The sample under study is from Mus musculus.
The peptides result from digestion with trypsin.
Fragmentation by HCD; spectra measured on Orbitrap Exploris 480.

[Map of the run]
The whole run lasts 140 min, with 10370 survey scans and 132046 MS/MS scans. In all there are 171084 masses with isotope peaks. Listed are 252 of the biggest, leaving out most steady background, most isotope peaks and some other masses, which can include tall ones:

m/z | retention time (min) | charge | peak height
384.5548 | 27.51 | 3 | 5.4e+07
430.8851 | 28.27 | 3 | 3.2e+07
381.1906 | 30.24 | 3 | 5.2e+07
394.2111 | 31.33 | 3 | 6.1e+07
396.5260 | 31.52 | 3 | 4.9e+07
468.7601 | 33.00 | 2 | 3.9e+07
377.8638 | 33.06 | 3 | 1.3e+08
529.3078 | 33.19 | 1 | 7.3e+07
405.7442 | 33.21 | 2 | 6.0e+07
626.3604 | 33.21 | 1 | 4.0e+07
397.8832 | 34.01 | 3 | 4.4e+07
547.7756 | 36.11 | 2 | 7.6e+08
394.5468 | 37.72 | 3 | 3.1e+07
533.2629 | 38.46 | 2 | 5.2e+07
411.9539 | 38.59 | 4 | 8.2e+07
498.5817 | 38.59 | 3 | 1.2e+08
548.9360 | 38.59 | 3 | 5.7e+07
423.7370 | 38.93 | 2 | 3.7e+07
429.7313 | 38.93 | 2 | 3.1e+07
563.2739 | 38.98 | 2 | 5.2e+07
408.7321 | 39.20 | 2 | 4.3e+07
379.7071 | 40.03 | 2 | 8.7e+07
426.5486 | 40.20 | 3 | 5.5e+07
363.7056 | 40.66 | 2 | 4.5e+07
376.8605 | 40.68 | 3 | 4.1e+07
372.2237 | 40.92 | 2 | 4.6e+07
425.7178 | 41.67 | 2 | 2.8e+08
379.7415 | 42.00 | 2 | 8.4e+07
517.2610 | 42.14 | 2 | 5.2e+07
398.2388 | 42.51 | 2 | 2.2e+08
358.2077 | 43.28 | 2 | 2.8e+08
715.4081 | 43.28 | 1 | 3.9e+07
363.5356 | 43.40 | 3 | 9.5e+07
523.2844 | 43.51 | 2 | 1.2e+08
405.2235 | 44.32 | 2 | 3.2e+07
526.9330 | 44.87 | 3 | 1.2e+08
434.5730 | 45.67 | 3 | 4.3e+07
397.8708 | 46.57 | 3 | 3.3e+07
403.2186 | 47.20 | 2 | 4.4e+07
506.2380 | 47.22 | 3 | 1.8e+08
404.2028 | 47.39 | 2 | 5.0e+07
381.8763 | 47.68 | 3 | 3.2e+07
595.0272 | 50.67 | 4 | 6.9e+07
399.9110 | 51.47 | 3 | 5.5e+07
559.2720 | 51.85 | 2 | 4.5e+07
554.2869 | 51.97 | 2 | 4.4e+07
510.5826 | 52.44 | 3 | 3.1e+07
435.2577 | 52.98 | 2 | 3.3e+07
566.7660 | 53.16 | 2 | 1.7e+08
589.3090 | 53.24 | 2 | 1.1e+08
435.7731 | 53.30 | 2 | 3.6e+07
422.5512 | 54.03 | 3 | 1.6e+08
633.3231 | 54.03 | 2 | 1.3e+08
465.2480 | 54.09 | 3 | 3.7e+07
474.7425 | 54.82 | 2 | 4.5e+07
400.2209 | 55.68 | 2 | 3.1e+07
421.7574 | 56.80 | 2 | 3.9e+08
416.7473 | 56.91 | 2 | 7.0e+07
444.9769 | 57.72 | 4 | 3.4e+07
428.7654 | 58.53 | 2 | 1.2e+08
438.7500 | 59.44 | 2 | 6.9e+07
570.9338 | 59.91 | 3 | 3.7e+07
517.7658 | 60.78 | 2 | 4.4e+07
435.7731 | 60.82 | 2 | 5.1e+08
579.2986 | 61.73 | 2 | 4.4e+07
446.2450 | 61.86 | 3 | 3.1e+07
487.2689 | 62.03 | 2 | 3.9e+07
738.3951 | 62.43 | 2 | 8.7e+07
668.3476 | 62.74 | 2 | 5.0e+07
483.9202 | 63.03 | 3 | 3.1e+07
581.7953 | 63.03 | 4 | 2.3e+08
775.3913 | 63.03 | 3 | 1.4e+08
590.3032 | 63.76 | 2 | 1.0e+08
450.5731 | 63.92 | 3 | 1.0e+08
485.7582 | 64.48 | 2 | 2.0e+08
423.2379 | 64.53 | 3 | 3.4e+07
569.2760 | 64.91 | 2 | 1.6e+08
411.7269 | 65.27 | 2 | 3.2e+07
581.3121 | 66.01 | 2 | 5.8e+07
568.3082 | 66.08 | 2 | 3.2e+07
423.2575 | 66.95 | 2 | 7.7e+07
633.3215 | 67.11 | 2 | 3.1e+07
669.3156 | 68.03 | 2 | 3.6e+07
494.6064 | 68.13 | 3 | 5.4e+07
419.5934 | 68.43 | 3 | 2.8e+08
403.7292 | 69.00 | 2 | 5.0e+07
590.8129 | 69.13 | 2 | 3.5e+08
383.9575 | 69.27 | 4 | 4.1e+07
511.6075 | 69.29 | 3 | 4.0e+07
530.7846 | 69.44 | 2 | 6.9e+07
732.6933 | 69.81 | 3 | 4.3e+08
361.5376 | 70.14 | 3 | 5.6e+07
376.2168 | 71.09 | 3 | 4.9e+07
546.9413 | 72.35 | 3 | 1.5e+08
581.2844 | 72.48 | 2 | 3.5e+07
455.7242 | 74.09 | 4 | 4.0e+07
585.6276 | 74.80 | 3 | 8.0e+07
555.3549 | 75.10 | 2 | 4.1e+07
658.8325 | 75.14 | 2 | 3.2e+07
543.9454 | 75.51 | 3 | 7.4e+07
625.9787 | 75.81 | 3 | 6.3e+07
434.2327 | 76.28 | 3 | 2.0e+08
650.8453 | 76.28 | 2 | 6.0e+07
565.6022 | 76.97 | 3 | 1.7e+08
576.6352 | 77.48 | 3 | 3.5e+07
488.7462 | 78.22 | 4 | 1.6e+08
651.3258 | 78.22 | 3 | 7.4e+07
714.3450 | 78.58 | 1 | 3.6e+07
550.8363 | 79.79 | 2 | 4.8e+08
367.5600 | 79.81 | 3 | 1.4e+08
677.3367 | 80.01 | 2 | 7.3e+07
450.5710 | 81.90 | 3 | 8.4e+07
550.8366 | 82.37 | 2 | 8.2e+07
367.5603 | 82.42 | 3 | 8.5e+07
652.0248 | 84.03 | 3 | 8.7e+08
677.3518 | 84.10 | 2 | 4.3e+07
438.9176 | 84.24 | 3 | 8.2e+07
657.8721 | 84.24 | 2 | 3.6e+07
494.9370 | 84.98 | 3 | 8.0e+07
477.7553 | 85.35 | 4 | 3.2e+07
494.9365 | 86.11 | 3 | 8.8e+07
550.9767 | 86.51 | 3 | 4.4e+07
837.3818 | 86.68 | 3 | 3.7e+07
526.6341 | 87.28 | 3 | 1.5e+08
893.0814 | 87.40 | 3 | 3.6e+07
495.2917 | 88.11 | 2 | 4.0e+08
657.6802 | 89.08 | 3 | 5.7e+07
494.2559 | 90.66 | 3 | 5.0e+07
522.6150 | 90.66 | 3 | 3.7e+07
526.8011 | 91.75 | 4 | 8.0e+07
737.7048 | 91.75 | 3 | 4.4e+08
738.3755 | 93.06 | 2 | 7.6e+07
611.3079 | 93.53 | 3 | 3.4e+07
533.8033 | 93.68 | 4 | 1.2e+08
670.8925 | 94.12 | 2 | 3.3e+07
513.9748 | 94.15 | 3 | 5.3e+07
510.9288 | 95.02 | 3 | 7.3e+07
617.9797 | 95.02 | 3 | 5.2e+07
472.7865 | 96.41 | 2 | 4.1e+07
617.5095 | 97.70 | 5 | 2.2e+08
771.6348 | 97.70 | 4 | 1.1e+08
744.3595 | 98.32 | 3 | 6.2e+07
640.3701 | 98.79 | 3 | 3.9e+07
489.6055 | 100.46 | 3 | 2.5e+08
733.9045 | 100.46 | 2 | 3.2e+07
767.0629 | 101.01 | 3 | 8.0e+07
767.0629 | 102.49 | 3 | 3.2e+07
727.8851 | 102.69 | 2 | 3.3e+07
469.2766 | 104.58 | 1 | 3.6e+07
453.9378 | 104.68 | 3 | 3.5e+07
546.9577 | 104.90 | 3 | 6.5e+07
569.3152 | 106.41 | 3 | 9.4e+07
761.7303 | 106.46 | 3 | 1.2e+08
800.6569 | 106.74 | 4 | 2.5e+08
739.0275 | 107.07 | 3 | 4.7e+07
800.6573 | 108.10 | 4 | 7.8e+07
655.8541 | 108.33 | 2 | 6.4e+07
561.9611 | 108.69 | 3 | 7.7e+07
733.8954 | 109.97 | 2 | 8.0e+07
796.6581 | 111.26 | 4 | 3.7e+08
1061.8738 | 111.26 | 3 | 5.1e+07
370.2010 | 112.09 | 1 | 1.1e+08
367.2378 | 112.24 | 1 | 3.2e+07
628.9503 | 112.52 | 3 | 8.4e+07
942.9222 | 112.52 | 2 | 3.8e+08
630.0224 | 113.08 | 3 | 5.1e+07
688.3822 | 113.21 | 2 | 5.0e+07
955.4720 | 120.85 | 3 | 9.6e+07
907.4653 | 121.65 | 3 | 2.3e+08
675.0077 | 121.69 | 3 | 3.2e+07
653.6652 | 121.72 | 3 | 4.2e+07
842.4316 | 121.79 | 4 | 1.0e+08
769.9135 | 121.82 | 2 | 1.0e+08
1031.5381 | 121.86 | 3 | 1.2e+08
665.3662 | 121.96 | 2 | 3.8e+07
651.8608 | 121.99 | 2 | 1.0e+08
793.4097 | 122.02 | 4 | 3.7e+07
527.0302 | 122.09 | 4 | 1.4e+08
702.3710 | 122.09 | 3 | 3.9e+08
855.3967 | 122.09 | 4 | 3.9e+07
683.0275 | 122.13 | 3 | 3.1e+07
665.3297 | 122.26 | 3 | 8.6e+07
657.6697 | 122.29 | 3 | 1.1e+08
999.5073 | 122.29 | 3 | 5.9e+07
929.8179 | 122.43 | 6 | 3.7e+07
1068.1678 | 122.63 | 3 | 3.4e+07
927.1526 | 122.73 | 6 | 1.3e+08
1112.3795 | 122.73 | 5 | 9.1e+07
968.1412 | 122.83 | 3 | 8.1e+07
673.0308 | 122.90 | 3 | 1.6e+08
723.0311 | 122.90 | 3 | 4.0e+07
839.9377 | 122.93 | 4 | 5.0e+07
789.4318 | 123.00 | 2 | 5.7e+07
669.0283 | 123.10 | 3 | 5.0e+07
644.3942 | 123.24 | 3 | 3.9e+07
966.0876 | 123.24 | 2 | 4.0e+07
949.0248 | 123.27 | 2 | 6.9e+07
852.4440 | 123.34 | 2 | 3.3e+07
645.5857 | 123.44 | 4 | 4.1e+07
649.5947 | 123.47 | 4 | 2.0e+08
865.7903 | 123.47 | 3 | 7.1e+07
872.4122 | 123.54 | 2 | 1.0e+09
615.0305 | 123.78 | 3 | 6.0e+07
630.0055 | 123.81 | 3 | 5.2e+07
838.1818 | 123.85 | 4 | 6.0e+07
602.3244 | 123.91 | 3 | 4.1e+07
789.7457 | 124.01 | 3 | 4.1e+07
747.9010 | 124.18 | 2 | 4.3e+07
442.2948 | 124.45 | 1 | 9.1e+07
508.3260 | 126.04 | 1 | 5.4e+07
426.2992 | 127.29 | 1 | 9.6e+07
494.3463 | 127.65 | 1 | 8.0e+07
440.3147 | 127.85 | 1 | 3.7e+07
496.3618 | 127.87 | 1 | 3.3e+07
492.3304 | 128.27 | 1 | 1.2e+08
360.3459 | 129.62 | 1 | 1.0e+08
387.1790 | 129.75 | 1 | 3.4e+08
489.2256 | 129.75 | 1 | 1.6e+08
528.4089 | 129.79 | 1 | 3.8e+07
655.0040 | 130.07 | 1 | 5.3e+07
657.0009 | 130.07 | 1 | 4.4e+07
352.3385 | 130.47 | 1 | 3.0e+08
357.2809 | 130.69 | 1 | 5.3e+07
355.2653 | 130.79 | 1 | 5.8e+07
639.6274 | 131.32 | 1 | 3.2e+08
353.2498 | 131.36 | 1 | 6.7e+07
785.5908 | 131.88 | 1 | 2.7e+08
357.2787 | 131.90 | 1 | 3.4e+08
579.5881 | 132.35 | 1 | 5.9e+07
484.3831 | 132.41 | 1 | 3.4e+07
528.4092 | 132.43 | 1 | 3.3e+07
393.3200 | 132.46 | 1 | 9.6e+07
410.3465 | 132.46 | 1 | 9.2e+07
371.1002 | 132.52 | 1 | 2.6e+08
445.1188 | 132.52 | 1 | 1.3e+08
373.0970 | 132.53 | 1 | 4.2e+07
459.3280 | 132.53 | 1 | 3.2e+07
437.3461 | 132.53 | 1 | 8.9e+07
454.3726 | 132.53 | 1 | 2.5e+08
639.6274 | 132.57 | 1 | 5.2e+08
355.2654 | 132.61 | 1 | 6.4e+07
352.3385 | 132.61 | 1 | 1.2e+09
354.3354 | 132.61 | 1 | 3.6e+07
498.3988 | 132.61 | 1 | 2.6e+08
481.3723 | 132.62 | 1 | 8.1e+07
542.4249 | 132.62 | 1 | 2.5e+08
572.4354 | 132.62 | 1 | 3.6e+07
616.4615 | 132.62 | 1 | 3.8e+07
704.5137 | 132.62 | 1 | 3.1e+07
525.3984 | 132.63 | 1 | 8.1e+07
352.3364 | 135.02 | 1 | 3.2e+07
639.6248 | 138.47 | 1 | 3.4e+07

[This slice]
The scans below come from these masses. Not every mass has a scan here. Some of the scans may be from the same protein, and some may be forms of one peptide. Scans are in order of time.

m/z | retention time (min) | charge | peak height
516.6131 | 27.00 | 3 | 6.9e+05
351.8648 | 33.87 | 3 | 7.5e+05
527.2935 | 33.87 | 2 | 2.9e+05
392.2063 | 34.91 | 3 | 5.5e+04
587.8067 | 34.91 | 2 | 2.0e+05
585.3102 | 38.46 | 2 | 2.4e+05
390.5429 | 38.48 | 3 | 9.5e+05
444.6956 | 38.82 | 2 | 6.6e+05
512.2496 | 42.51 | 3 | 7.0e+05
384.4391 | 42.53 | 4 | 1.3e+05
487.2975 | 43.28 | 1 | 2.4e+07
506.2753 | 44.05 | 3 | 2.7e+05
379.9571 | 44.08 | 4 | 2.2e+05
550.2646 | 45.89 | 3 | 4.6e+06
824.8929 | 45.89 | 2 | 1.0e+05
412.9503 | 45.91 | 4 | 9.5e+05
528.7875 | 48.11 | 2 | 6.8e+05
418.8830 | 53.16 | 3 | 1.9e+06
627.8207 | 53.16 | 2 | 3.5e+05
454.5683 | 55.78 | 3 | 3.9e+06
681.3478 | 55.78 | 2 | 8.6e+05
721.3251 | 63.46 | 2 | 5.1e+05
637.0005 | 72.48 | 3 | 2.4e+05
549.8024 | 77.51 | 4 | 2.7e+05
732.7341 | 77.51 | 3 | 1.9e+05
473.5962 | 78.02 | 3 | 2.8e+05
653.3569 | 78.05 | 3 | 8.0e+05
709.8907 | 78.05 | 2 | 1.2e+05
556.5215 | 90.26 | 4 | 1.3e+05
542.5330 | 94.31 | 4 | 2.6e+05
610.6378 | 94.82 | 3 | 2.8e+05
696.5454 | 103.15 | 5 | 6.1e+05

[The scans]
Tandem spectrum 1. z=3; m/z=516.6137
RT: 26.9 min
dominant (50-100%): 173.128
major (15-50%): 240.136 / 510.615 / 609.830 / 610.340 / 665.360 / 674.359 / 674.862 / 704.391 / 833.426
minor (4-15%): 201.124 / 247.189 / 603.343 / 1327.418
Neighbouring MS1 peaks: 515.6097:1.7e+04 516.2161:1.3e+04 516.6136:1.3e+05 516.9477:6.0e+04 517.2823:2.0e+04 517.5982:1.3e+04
Peak assignments: {"173.128": "a2", "201.124": "b2", "510.615": "p-18^3+", "603.343": "y5", "609.830": "y10^2+", "665.360": "y11-18^2+", "674.359": "y11^2+", "674.862": "y11^2+ M+1", "704.391": "y6", "833.426": "y7"}
Likeliest peptide: SLEKEKETSQQLK [strong]

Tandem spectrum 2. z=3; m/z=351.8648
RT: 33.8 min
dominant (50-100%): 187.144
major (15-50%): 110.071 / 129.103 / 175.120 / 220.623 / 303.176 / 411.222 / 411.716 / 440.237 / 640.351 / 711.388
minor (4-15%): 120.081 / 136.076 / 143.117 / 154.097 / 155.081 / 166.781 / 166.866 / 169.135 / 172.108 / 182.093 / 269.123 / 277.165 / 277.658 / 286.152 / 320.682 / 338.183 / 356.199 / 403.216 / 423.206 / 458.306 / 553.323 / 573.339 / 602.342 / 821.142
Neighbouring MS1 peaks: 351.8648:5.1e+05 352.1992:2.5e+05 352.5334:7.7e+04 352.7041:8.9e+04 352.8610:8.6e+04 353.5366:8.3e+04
Peak assignments: {"110.071": "Imm-H", "175.120": "y1", "187.144": "a2", "220.623": "y3^2+", "277.165": "y4^2+", "286.152": "y2-17", "303.176": "y2", "320.682": "y5^2+", "338.183": "internal SLH", "356.199": "y6^2+", "411.222": "y7-18^2+", "411.716": "y7-17^2+", "423.206": "y3-17", "440.237": "y3", "553.323": "y4", "640.351": "y5", "711.388": "y6"}
Likeliest peptide: TLQASLHQR [very strong]

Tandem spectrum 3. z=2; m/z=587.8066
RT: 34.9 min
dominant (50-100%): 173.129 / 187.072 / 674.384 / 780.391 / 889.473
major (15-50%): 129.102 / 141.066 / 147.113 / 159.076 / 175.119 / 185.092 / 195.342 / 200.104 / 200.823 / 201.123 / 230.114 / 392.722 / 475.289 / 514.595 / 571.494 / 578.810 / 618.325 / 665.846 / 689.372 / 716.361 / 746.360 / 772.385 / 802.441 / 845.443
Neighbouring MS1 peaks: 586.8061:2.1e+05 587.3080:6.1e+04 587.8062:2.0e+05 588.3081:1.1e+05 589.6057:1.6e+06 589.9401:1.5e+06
Peak assignments: {"129.102": "y1-18", "147.113": "y1", "159.076": "a2", "187.072": "b2", "392.722": "y7-18^2+", "475.289": "y4", "674.384": "y6", "802.441": "y7", "889.473": "y8"}
Likeliest peptide: GEVSQAQNTLK [very strong]

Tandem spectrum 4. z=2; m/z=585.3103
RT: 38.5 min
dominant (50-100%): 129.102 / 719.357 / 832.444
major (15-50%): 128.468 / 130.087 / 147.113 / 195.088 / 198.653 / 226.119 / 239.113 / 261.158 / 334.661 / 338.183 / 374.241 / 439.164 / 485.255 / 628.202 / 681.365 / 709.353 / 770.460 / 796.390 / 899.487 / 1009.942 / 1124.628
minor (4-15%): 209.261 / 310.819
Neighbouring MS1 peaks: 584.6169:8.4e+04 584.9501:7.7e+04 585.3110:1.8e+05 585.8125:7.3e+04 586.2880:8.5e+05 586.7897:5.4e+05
Peak assignments: {"129.102": "y1-18", "130.087": "y1-17", "147.113": "y1", "239.113": "internal TH", "261.158": "y2", "338.183": "b3", "374.241": "y3", "485.255": "y8^2+", "681.365": "b6", "719.357": "y6", "796.390": "b7", "832.444": "y7"}
Likeliest peptide: VTHLTEDLNK [very strong]

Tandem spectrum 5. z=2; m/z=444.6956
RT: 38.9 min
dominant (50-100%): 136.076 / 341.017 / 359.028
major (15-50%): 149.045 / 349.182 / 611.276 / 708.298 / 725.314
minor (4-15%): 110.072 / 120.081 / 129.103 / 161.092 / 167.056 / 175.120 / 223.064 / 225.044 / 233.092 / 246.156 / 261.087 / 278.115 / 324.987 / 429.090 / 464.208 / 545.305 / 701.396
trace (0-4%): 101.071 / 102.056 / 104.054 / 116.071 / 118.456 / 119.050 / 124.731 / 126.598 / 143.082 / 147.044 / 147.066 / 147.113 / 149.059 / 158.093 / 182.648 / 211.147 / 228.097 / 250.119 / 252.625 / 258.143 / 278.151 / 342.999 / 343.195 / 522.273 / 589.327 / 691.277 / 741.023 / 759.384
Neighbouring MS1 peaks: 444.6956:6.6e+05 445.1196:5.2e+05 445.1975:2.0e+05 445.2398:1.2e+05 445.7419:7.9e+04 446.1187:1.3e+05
Peak assignments: {"120.081": "Imm-F", "136.076": "Imm-Y", "158.093": "y1-17", "175.120": "y1", "250.119": "a2", "261.087": "b2-17", "278.115": "b2", "349.182": "y3", "464.208": "y4", "611.276": "y5", "708.298": "y6-17", "725.314": "y6"}
Likeliest peptide: YNFDSSR [very strong]

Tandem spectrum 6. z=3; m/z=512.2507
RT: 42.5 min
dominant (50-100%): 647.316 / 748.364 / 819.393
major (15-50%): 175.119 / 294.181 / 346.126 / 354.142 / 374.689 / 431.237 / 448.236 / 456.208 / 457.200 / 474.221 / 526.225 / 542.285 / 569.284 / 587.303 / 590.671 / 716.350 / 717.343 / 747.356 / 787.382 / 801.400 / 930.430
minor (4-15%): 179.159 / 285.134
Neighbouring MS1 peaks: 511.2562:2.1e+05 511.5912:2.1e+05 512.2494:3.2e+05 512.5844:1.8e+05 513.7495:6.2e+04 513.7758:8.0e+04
Peak assignments: {"285.134": "internal HF", "294.181": "y2", "346.126": "internal TED", "354.142": "internal SEH", "374.689": "y6^2+", "431.237": "y3", "456.208": "b4-18", "457.200": "b4-17", "474.221": "b4", "569.284": "b5-18", "587.303": "b5", "647.316": "y5", "716.350": "b6", "748.364": "y6", "787.382": "b7", "801.400": "y7-18", "819.393": "y7", "930.430": "y8-18"}
Likeliest peptide: KTEDLEATSEHFK [very strong]

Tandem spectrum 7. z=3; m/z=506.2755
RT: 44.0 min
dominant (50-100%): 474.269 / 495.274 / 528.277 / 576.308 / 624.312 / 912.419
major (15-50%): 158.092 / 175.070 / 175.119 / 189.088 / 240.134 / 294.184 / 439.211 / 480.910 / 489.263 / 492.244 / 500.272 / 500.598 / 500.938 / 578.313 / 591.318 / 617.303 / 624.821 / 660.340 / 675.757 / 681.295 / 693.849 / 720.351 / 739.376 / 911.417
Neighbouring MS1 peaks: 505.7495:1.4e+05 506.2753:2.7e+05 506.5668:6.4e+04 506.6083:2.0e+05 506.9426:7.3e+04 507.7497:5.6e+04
Peak assignments: {"158.092": "y1-17", "175.119": "y1", "189.088": "internal ST", "492.244": "y4", "495.274": "y8^2+", "500.272": "p-18^3+", "500.598": "p-17^3+", "528.277": "b4", "591.318": "y5", "624.312": "y10^2+", "693.849": "y11-17^2+", "720.351": "y6"}
Likeliest peptide: LREELREVESTR [very strong]

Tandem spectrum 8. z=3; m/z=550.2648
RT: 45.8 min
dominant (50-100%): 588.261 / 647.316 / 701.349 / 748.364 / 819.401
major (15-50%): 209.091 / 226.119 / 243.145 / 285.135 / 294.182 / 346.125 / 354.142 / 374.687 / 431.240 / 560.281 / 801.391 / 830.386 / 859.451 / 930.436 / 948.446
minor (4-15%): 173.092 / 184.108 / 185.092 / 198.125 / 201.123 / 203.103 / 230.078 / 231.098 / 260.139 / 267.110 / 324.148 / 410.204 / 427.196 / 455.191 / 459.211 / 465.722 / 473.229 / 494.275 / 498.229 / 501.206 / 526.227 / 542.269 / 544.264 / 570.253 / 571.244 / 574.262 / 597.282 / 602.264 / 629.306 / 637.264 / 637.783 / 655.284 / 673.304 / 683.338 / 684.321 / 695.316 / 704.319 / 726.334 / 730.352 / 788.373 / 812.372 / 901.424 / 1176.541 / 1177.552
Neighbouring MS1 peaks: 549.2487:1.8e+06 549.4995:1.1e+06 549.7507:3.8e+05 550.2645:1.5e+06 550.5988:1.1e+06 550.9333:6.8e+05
Relative to scan 6, the neutral mass is about 114.04 Da heavier. The peaks in common include that scan's y2, y3, y5, y6, y6^2+ and y7. Moved by the same mass: scan 6's b4 to 588.261 (b5 here), b5 to 701.349 (b6 here), b6 to 830.386 (b7 here), b7 to 901.424 (b8 here).
Peak assignments: {"173.092": "internal AT", "203.103": "internal TE-28", "226.119": "b2-17", "231.098": "internal TE", "243.145": "b2", "267.110": "internal EH", "285.135": "internal HF", "294.182": "y2", "346.125": "internal TED", "354.142": "internal SEH", "374.687": "y6^2+", "410.204": "y7^2+", "431.240": "y3", "455.191": "internal TSEH", "459.211": "internal TEDL", "465.722": "y8-18^2+", "473.229": "b4", "501.206": "internal SEHF", "542.269": "y4-18", "544.264": "p-18^3+", "560.281": "y4", "570.253": "b5-18", "571.244": "b5-17", "588.261": "b5", "629.306": "y5-18", "647.316": "y5", "683.338": "b6-18", "684.321": "b6-17", "695.316": "y12-17^2+", "701.349": "b6", "730.352": "y6-18", "748.364": "y6", "801.391": "y7-18", "812.372": "b7-18", "819.401": "y7", "830.386": "b7", "901.424": "b8", "930.436": "y8-18", "948.446": "y8", "1176.541": "y10", "1177.552": "y10 M+1"}
Likeliest peptide: NKTEDLEATSEHFK [very strong]

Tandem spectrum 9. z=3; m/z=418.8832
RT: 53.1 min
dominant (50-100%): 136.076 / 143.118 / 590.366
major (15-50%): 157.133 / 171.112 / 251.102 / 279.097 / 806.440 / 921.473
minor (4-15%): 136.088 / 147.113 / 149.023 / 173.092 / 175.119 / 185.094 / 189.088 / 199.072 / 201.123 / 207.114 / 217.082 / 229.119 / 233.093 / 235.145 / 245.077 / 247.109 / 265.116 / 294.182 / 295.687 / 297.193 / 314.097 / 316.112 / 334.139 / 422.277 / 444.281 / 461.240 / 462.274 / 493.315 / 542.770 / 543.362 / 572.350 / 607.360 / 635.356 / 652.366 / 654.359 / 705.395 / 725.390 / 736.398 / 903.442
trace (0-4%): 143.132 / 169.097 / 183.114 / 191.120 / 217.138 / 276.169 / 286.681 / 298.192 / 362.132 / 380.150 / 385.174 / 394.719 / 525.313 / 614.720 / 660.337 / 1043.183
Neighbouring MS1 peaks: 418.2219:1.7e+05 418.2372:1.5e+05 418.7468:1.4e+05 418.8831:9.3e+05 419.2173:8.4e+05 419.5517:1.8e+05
Peak assignments: {"136.076": "Imm-Y", "143.118": "a2", "147.113": "y1", "169.097": "internal PA", "171.112": "b2", "189.088": "internal DT-28", "199.072": "internal DT-18", "217.082": "internal DT", "251.102": "internal YD-28", "276.169": "y2-18", "279.097": "internal YD", "294.182": "y2", "295.687": "y5^2+", "297.193": "internal PAK", "385.174": "internal TDPA", "394.719": "y7-18^2+", "422.277": "y3", "461.240": "y8^2+", "493.315": "y4", "542.770": "y9^2+", "590.366": "y5", "705.395": "y6", "806.440": "y7", "921.473": "y8"}
Likeliest peptide: AVYDTDPAKFK [very strong]

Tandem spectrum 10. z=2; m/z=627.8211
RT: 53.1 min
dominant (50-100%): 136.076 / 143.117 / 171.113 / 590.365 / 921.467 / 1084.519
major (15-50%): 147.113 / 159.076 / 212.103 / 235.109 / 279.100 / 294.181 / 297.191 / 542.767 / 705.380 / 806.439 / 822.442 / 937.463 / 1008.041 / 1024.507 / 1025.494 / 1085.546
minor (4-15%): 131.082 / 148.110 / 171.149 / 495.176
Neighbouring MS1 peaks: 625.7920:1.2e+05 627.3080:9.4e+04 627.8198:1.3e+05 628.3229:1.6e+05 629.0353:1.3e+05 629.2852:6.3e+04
The same neutral mass as scan 9, at another charge and at about the same time. Shared peaks include scan 9's b2, y1, y2, y5, y7, y8 and y9^2+.
Peak assignments: {"136.076": "Imm-Y", "143.117": "a2", "147.113": "y1", "171.113": "b2", "294.181": "y2", "297.191": "internal PAK", "542.767": "y9^2+", "590.365": "y5", "806.439": "y7", "921.467": "y8", "1084.519": "y9"}
Likeliest peptide: AVYDTDPAKFK [very strong]

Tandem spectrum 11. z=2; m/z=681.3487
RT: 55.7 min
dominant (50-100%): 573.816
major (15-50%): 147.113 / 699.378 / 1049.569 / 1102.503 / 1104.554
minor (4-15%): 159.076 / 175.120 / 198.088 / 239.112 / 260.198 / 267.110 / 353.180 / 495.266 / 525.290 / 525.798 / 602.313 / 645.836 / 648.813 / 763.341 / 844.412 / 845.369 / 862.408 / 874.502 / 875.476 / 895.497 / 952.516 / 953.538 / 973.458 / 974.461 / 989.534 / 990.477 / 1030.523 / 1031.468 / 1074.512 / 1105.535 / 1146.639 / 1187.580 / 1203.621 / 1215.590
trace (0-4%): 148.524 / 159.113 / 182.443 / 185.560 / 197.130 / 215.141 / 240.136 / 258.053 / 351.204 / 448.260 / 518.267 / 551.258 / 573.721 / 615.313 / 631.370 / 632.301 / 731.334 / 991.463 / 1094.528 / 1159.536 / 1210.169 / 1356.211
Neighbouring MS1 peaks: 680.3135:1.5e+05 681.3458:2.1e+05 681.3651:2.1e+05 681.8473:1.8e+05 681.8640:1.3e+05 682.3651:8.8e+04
Peak assignments: {"147.113": "y1", "159.076": "b2", "240.136": "b3-18", "260.198": "y2", "495.266": "y8^2+", "602.313": "y10^2+", "631.370": "y5", "645.836": "y11^2+", "731.334": "b7", "844.412": "b8", "874.502": "y7", "973.458": "b9", "989.534": "y8", "1074.512": "a10", "1102.503": "b10", "1104.554": "y9", "1203.621": "y10", "1215.590": "b11"}
Likeliest peptide: ASVDDSRLEELK [very strong]

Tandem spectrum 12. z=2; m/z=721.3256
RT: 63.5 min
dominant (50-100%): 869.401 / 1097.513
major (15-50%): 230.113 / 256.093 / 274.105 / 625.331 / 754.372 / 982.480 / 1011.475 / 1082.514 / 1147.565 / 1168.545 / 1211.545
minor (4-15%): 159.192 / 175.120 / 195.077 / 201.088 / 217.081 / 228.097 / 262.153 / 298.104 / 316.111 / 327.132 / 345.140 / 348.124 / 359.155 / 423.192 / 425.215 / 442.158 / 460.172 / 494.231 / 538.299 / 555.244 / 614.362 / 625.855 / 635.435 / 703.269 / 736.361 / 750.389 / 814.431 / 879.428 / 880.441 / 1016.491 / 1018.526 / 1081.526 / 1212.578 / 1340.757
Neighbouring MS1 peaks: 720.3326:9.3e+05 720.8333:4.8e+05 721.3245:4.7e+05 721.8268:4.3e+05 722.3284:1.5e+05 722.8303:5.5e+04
Peak assignments: {"175.120": "y1", "201.088": "internal EA", "217.081": "internal SE", "256.093": "b3-18", "262.153": "y2", "274.105": "b3", "327.132": "b4-18", "345.140": "b4", "425.215": "y3", "442.158": "b5-18", "460.172": "b5", "538.299": "y4", "555.244": "b6-18", "625.331": "y5", "736.361": "y6-18", "754.372": "y6", "869.401": "y7", "982.480": "y8", "1097.513": "y9", "1168.545": "y10"}
Likeliest peptide: GSEADIDESLYSR [very strong]

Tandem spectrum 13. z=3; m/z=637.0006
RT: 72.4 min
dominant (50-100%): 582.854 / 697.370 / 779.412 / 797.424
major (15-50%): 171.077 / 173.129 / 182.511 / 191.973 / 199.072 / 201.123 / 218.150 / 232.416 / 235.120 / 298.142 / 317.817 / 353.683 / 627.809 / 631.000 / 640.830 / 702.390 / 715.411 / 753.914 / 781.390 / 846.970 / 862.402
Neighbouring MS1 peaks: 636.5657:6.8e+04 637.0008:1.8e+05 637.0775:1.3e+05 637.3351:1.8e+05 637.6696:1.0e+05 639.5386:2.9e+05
Peak assignments: {"199.072": "b2-18", "201.123": "y2-17", "218.150": "y2", "298.142": "b3-18", "631.000": "p-18^3+", "640.830": "y10^2+", "697.370": "y11^2+", "753.914": "y12^2+", "797.424": "y13^2+", "846.970": "y14^2+"}
Likeliest peptide: ESVSLLEKEREDLYAK [strong]

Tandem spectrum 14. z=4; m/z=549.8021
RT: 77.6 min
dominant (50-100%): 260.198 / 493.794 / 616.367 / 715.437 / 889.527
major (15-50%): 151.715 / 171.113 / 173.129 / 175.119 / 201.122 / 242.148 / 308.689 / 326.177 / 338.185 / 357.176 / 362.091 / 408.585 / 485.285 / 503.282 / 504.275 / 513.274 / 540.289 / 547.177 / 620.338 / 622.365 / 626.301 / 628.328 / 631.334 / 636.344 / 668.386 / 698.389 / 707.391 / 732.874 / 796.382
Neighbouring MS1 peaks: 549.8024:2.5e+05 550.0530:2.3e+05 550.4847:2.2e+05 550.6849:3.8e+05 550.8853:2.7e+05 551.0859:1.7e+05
Peak assignments: {"173.129": "a2", "201.122": "b2", "242.148": "internal IQ", "260.198": "y2", "308.689": "y5^2+", "338.185": "b3", "357.176": "internal IQD", "503.282": "y4", "616.367": "y5", "620.338": "y16^3+", "631.334": "b11-18^2+", "715.437": "y6", "732.874": "b13-17^2+", "796.382": "b7"}
Likeliest peptide: VTHLTEDLNKQTTVIQDLK [strong]

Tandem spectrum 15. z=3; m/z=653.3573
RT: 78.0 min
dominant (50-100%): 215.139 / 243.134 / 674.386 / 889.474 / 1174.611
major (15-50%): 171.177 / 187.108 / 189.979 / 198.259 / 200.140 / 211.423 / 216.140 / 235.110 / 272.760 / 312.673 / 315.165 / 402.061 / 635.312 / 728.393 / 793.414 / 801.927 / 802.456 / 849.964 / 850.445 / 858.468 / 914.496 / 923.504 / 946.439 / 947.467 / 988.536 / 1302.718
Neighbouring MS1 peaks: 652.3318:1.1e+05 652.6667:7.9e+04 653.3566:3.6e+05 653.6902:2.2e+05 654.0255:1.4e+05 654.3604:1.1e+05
Peak assignments: {"187.108": "internal SV", "215.139": "a2", "243.134": "b2", "315.165": "internal LNS", "674.386": "y6", "793.414": "y15-17^2+", "801.927": "y15^2+", "849.964": "y16-17^2+", "858.468": "y16^2+", "889.474": "y8", "988.536": "y9", "1174.611": "y11", "1302.718": "y12"}
Likeliest peptide: IELNSVKGEVSQAQNTLK [strong]

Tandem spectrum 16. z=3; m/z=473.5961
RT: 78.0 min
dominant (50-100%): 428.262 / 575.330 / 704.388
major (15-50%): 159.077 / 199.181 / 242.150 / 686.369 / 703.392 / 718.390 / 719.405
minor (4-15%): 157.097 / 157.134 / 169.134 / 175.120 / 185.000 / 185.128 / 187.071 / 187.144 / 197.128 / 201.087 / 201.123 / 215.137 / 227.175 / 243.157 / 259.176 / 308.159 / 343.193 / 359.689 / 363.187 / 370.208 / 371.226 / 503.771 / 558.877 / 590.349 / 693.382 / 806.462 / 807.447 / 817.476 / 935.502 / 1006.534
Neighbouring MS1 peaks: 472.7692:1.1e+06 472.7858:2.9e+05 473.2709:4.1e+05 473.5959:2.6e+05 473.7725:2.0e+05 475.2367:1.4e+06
Peak assignments: {"159.077": "a2", "187.071": "b2", "503.771": "y9^2+", "693.382": "y6", "806.462": "y7", "935.502": "y8", "1006.534": "y9"}
Likeliest peptide: DALLAELSTTKEK [strong]

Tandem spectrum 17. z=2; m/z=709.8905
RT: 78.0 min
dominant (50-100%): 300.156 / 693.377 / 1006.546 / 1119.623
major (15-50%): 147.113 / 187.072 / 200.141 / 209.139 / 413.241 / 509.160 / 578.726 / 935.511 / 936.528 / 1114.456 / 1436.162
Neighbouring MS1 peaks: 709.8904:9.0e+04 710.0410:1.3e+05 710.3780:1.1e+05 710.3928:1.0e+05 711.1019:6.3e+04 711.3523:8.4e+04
Same neutral mass as scan 16, at another charge and at about the same time. The peaks in common include that scan's b2, y6, y8 and y9.
Peak assignments: {"147.113": "y1", "187.072": "b2", "300.156": "b3", "413.241": "b4", "693.377": "y6", "935.511": "y8", "1006.546": "y9", "1119.623": "y10"}
Likeliest peptide: DALLAELSTTKEK [very strong]

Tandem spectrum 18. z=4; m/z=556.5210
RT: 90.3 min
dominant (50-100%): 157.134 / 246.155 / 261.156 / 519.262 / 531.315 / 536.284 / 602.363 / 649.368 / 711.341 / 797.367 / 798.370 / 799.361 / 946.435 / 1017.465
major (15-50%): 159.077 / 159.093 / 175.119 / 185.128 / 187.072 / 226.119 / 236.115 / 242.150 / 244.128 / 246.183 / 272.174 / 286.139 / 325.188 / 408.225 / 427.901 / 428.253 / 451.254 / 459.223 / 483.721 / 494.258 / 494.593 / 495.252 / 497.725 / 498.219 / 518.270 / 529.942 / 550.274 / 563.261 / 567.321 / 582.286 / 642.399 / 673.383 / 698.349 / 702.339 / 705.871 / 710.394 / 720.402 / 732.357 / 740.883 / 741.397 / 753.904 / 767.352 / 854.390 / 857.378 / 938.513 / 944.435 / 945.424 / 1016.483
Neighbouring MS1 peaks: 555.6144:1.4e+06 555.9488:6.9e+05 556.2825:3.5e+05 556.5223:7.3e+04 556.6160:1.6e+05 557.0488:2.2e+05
Peak assignments: nothing assigned
Likeliest peptide: unknown

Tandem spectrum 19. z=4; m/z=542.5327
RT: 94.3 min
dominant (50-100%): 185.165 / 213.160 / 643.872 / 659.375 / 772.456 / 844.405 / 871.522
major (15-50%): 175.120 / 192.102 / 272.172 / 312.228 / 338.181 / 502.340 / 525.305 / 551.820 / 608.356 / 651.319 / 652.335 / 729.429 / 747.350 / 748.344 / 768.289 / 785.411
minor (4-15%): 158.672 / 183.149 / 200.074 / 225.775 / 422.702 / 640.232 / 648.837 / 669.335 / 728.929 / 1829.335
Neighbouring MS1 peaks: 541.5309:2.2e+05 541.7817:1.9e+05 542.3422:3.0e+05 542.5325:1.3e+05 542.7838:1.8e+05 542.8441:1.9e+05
Peak assignments: {"175.120": "y1", "502.340": "y4", "551.820": "y9^2+", "608.356": "y10^2+", "640.232": "b7", "643.872": "y11^2+", "728.929": "y13^2+", "729.429": "y13^2+ M+1", "768.289": "b9"}
Likeliest peptide: DSGHGGEAGLALTRDDITLLR [strong]

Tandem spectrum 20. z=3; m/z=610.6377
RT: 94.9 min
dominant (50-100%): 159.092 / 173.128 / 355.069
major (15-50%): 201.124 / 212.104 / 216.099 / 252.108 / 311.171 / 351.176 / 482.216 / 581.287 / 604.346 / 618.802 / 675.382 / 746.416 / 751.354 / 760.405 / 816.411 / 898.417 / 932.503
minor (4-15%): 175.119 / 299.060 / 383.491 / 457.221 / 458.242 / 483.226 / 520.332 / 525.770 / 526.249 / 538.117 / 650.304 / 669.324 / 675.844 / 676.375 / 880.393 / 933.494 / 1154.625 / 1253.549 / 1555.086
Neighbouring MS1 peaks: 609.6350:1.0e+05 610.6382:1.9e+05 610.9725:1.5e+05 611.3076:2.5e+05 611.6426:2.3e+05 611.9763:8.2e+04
Peak assignments: {"159.092": "Imm-W", "212.104": "internal PN", "252.108": "b2", "311.171": "internal PNV", "351.176": "b3", "458.242": "y8-17^2+", "482.216": "b4", "581.287": "b5", "604.346": "y5", "650.304": "b6-18", "675.382": "y6", "746.416": "y7", "751.354": "b7-18", "880.393": "b8-18", "898.417": "b8", "932.503": "y8"}
Likeliest peptide: HNVMVSTEWAAPNVFK [very strong]

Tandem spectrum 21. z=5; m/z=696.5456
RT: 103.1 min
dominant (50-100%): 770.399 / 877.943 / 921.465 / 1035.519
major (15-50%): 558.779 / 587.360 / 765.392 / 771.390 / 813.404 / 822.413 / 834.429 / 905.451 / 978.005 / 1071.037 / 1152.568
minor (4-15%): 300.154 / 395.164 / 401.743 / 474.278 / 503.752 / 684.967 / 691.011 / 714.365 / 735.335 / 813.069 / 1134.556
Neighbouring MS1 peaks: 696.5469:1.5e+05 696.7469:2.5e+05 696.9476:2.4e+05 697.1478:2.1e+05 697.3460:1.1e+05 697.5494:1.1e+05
Peak assignments: {"300.154": "internal ADL", "474.278": "y4", "503.752": "b10-18^2+", "587.360": "y5", "714.365": "y18^3+", "765.392": "b7", "770.399": "y12^2+", "822.413": "b8", "834.429": "y13^2+", "877.943": "y14^2+", "905.451": "y23^3+", "921.465": "y15^2+", "978.005": "y16^2+", "1035.519": "y17^2+", "1071.037": "y18^2+", "1134.556": "b11-18", "1152.568": "b11"}
Likeliest peptide: AVTLHDQGTTQWADLSSQFYLREEDIGKNR [strong]

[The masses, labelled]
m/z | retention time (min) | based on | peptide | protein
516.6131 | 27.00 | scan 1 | SLEKEKETSQQLK | Eea1
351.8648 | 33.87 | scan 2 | TLQASLHQR | Eea1
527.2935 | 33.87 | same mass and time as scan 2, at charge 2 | TLQASLHQR | Eea1
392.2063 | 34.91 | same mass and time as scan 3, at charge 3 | GEVSQAQNTLK | Eea1
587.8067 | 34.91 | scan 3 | GEVSQAQNTLK | Eea1
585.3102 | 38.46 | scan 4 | VTHLTEDLNK | Eea1
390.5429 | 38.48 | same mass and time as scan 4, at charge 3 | VTHLTEDLNK | Eea1
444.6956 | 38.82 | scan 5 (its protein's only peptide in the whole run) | YNFDSSR | C3ar1 (rests on one peptide)
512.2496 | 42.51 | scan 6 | KTEDLEATSEHFK | Vamp8
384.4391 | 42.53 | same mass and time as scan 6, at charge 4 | KTEDLEATSEHFK | Vamp8
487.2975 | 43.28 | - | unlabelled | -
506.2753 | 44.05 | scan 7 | LREELREVESTR | Eea1
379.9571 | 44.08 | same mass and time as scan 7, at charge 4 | LREELREVESTR | Eea1
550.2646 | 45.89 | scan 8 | NKTEDLEATSEHFK | Vamp8
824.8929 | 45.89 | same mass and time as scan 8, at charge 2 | NKTEDLEATSEHFK | Vamp8
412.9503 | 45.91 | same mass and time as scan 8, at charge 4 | NKTEDLEATSEHFK | Vamp8
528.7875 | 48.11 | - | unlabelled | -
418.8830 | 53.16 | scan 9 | AVYDTDPAKFK | Gltp
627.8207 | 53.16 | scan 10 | AVYDTDPAKFK | Gltp
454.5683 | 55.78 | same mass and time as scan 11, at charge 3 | ASVDDSRLEELK | Uba1
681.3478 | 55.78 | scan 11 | ASVDDSRLEELK | Uba1
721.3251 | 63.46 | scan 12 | GSEADIDESLYSR | Uba1
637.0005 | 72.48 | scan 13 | ESVSLLEKEREDLYAK | Eea1
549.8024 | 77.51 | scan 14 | VTHLTEDLNKQTTVIQDLK | Eea1
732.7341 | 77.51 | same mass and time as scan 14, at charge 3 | VTHLTEDLNKQTTVIQDLK | Eea1
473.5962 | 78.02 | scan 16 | DALLAELSTTKEK | Eea1
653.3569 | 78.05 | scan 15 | IELNSVKGEVSQAQNTLK | Eea1
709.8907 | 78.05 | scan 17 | DALLAELSTTKEK | Eea1
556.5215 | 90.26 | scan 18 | unlabelled | -
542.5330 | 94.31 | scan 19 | DSGHGGEAGLALTRDDITLLR | Eea1
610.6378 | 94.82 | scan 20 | HNVMVSTEWAAPNVFK | Selenbp1 (or a close relative)
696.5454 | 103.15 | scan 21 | AVTLHDQGTTQWADLSSQFYLREEDIGKNR | Uba1

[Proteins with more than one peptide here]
- Scans 1, 2, 3, 4, 7, 13, 14, 15, 16, 17 and 19: 10 peptides of Early endosome antigen 1 (Eea1, Q8BL66). These scans cover residues 69-89, 193-211, 334-342, 377-388, 537-552, 849-861 and 918-948 of its 1411 residues.
- Scans 6 and 8: 2 peptides of Vesicle-associated membrane protein 8 (Vamp8, O70404). These scans cover residues 46-59 of its 101 residues.
- Scans 11, 12 and 21: 3 peptides of Ubiquitin-like modifier-activating enzyme 1 (Uba1, Q02053). These scans cover residues 45-57, 98-127 and 819-830 of its 1058 residues.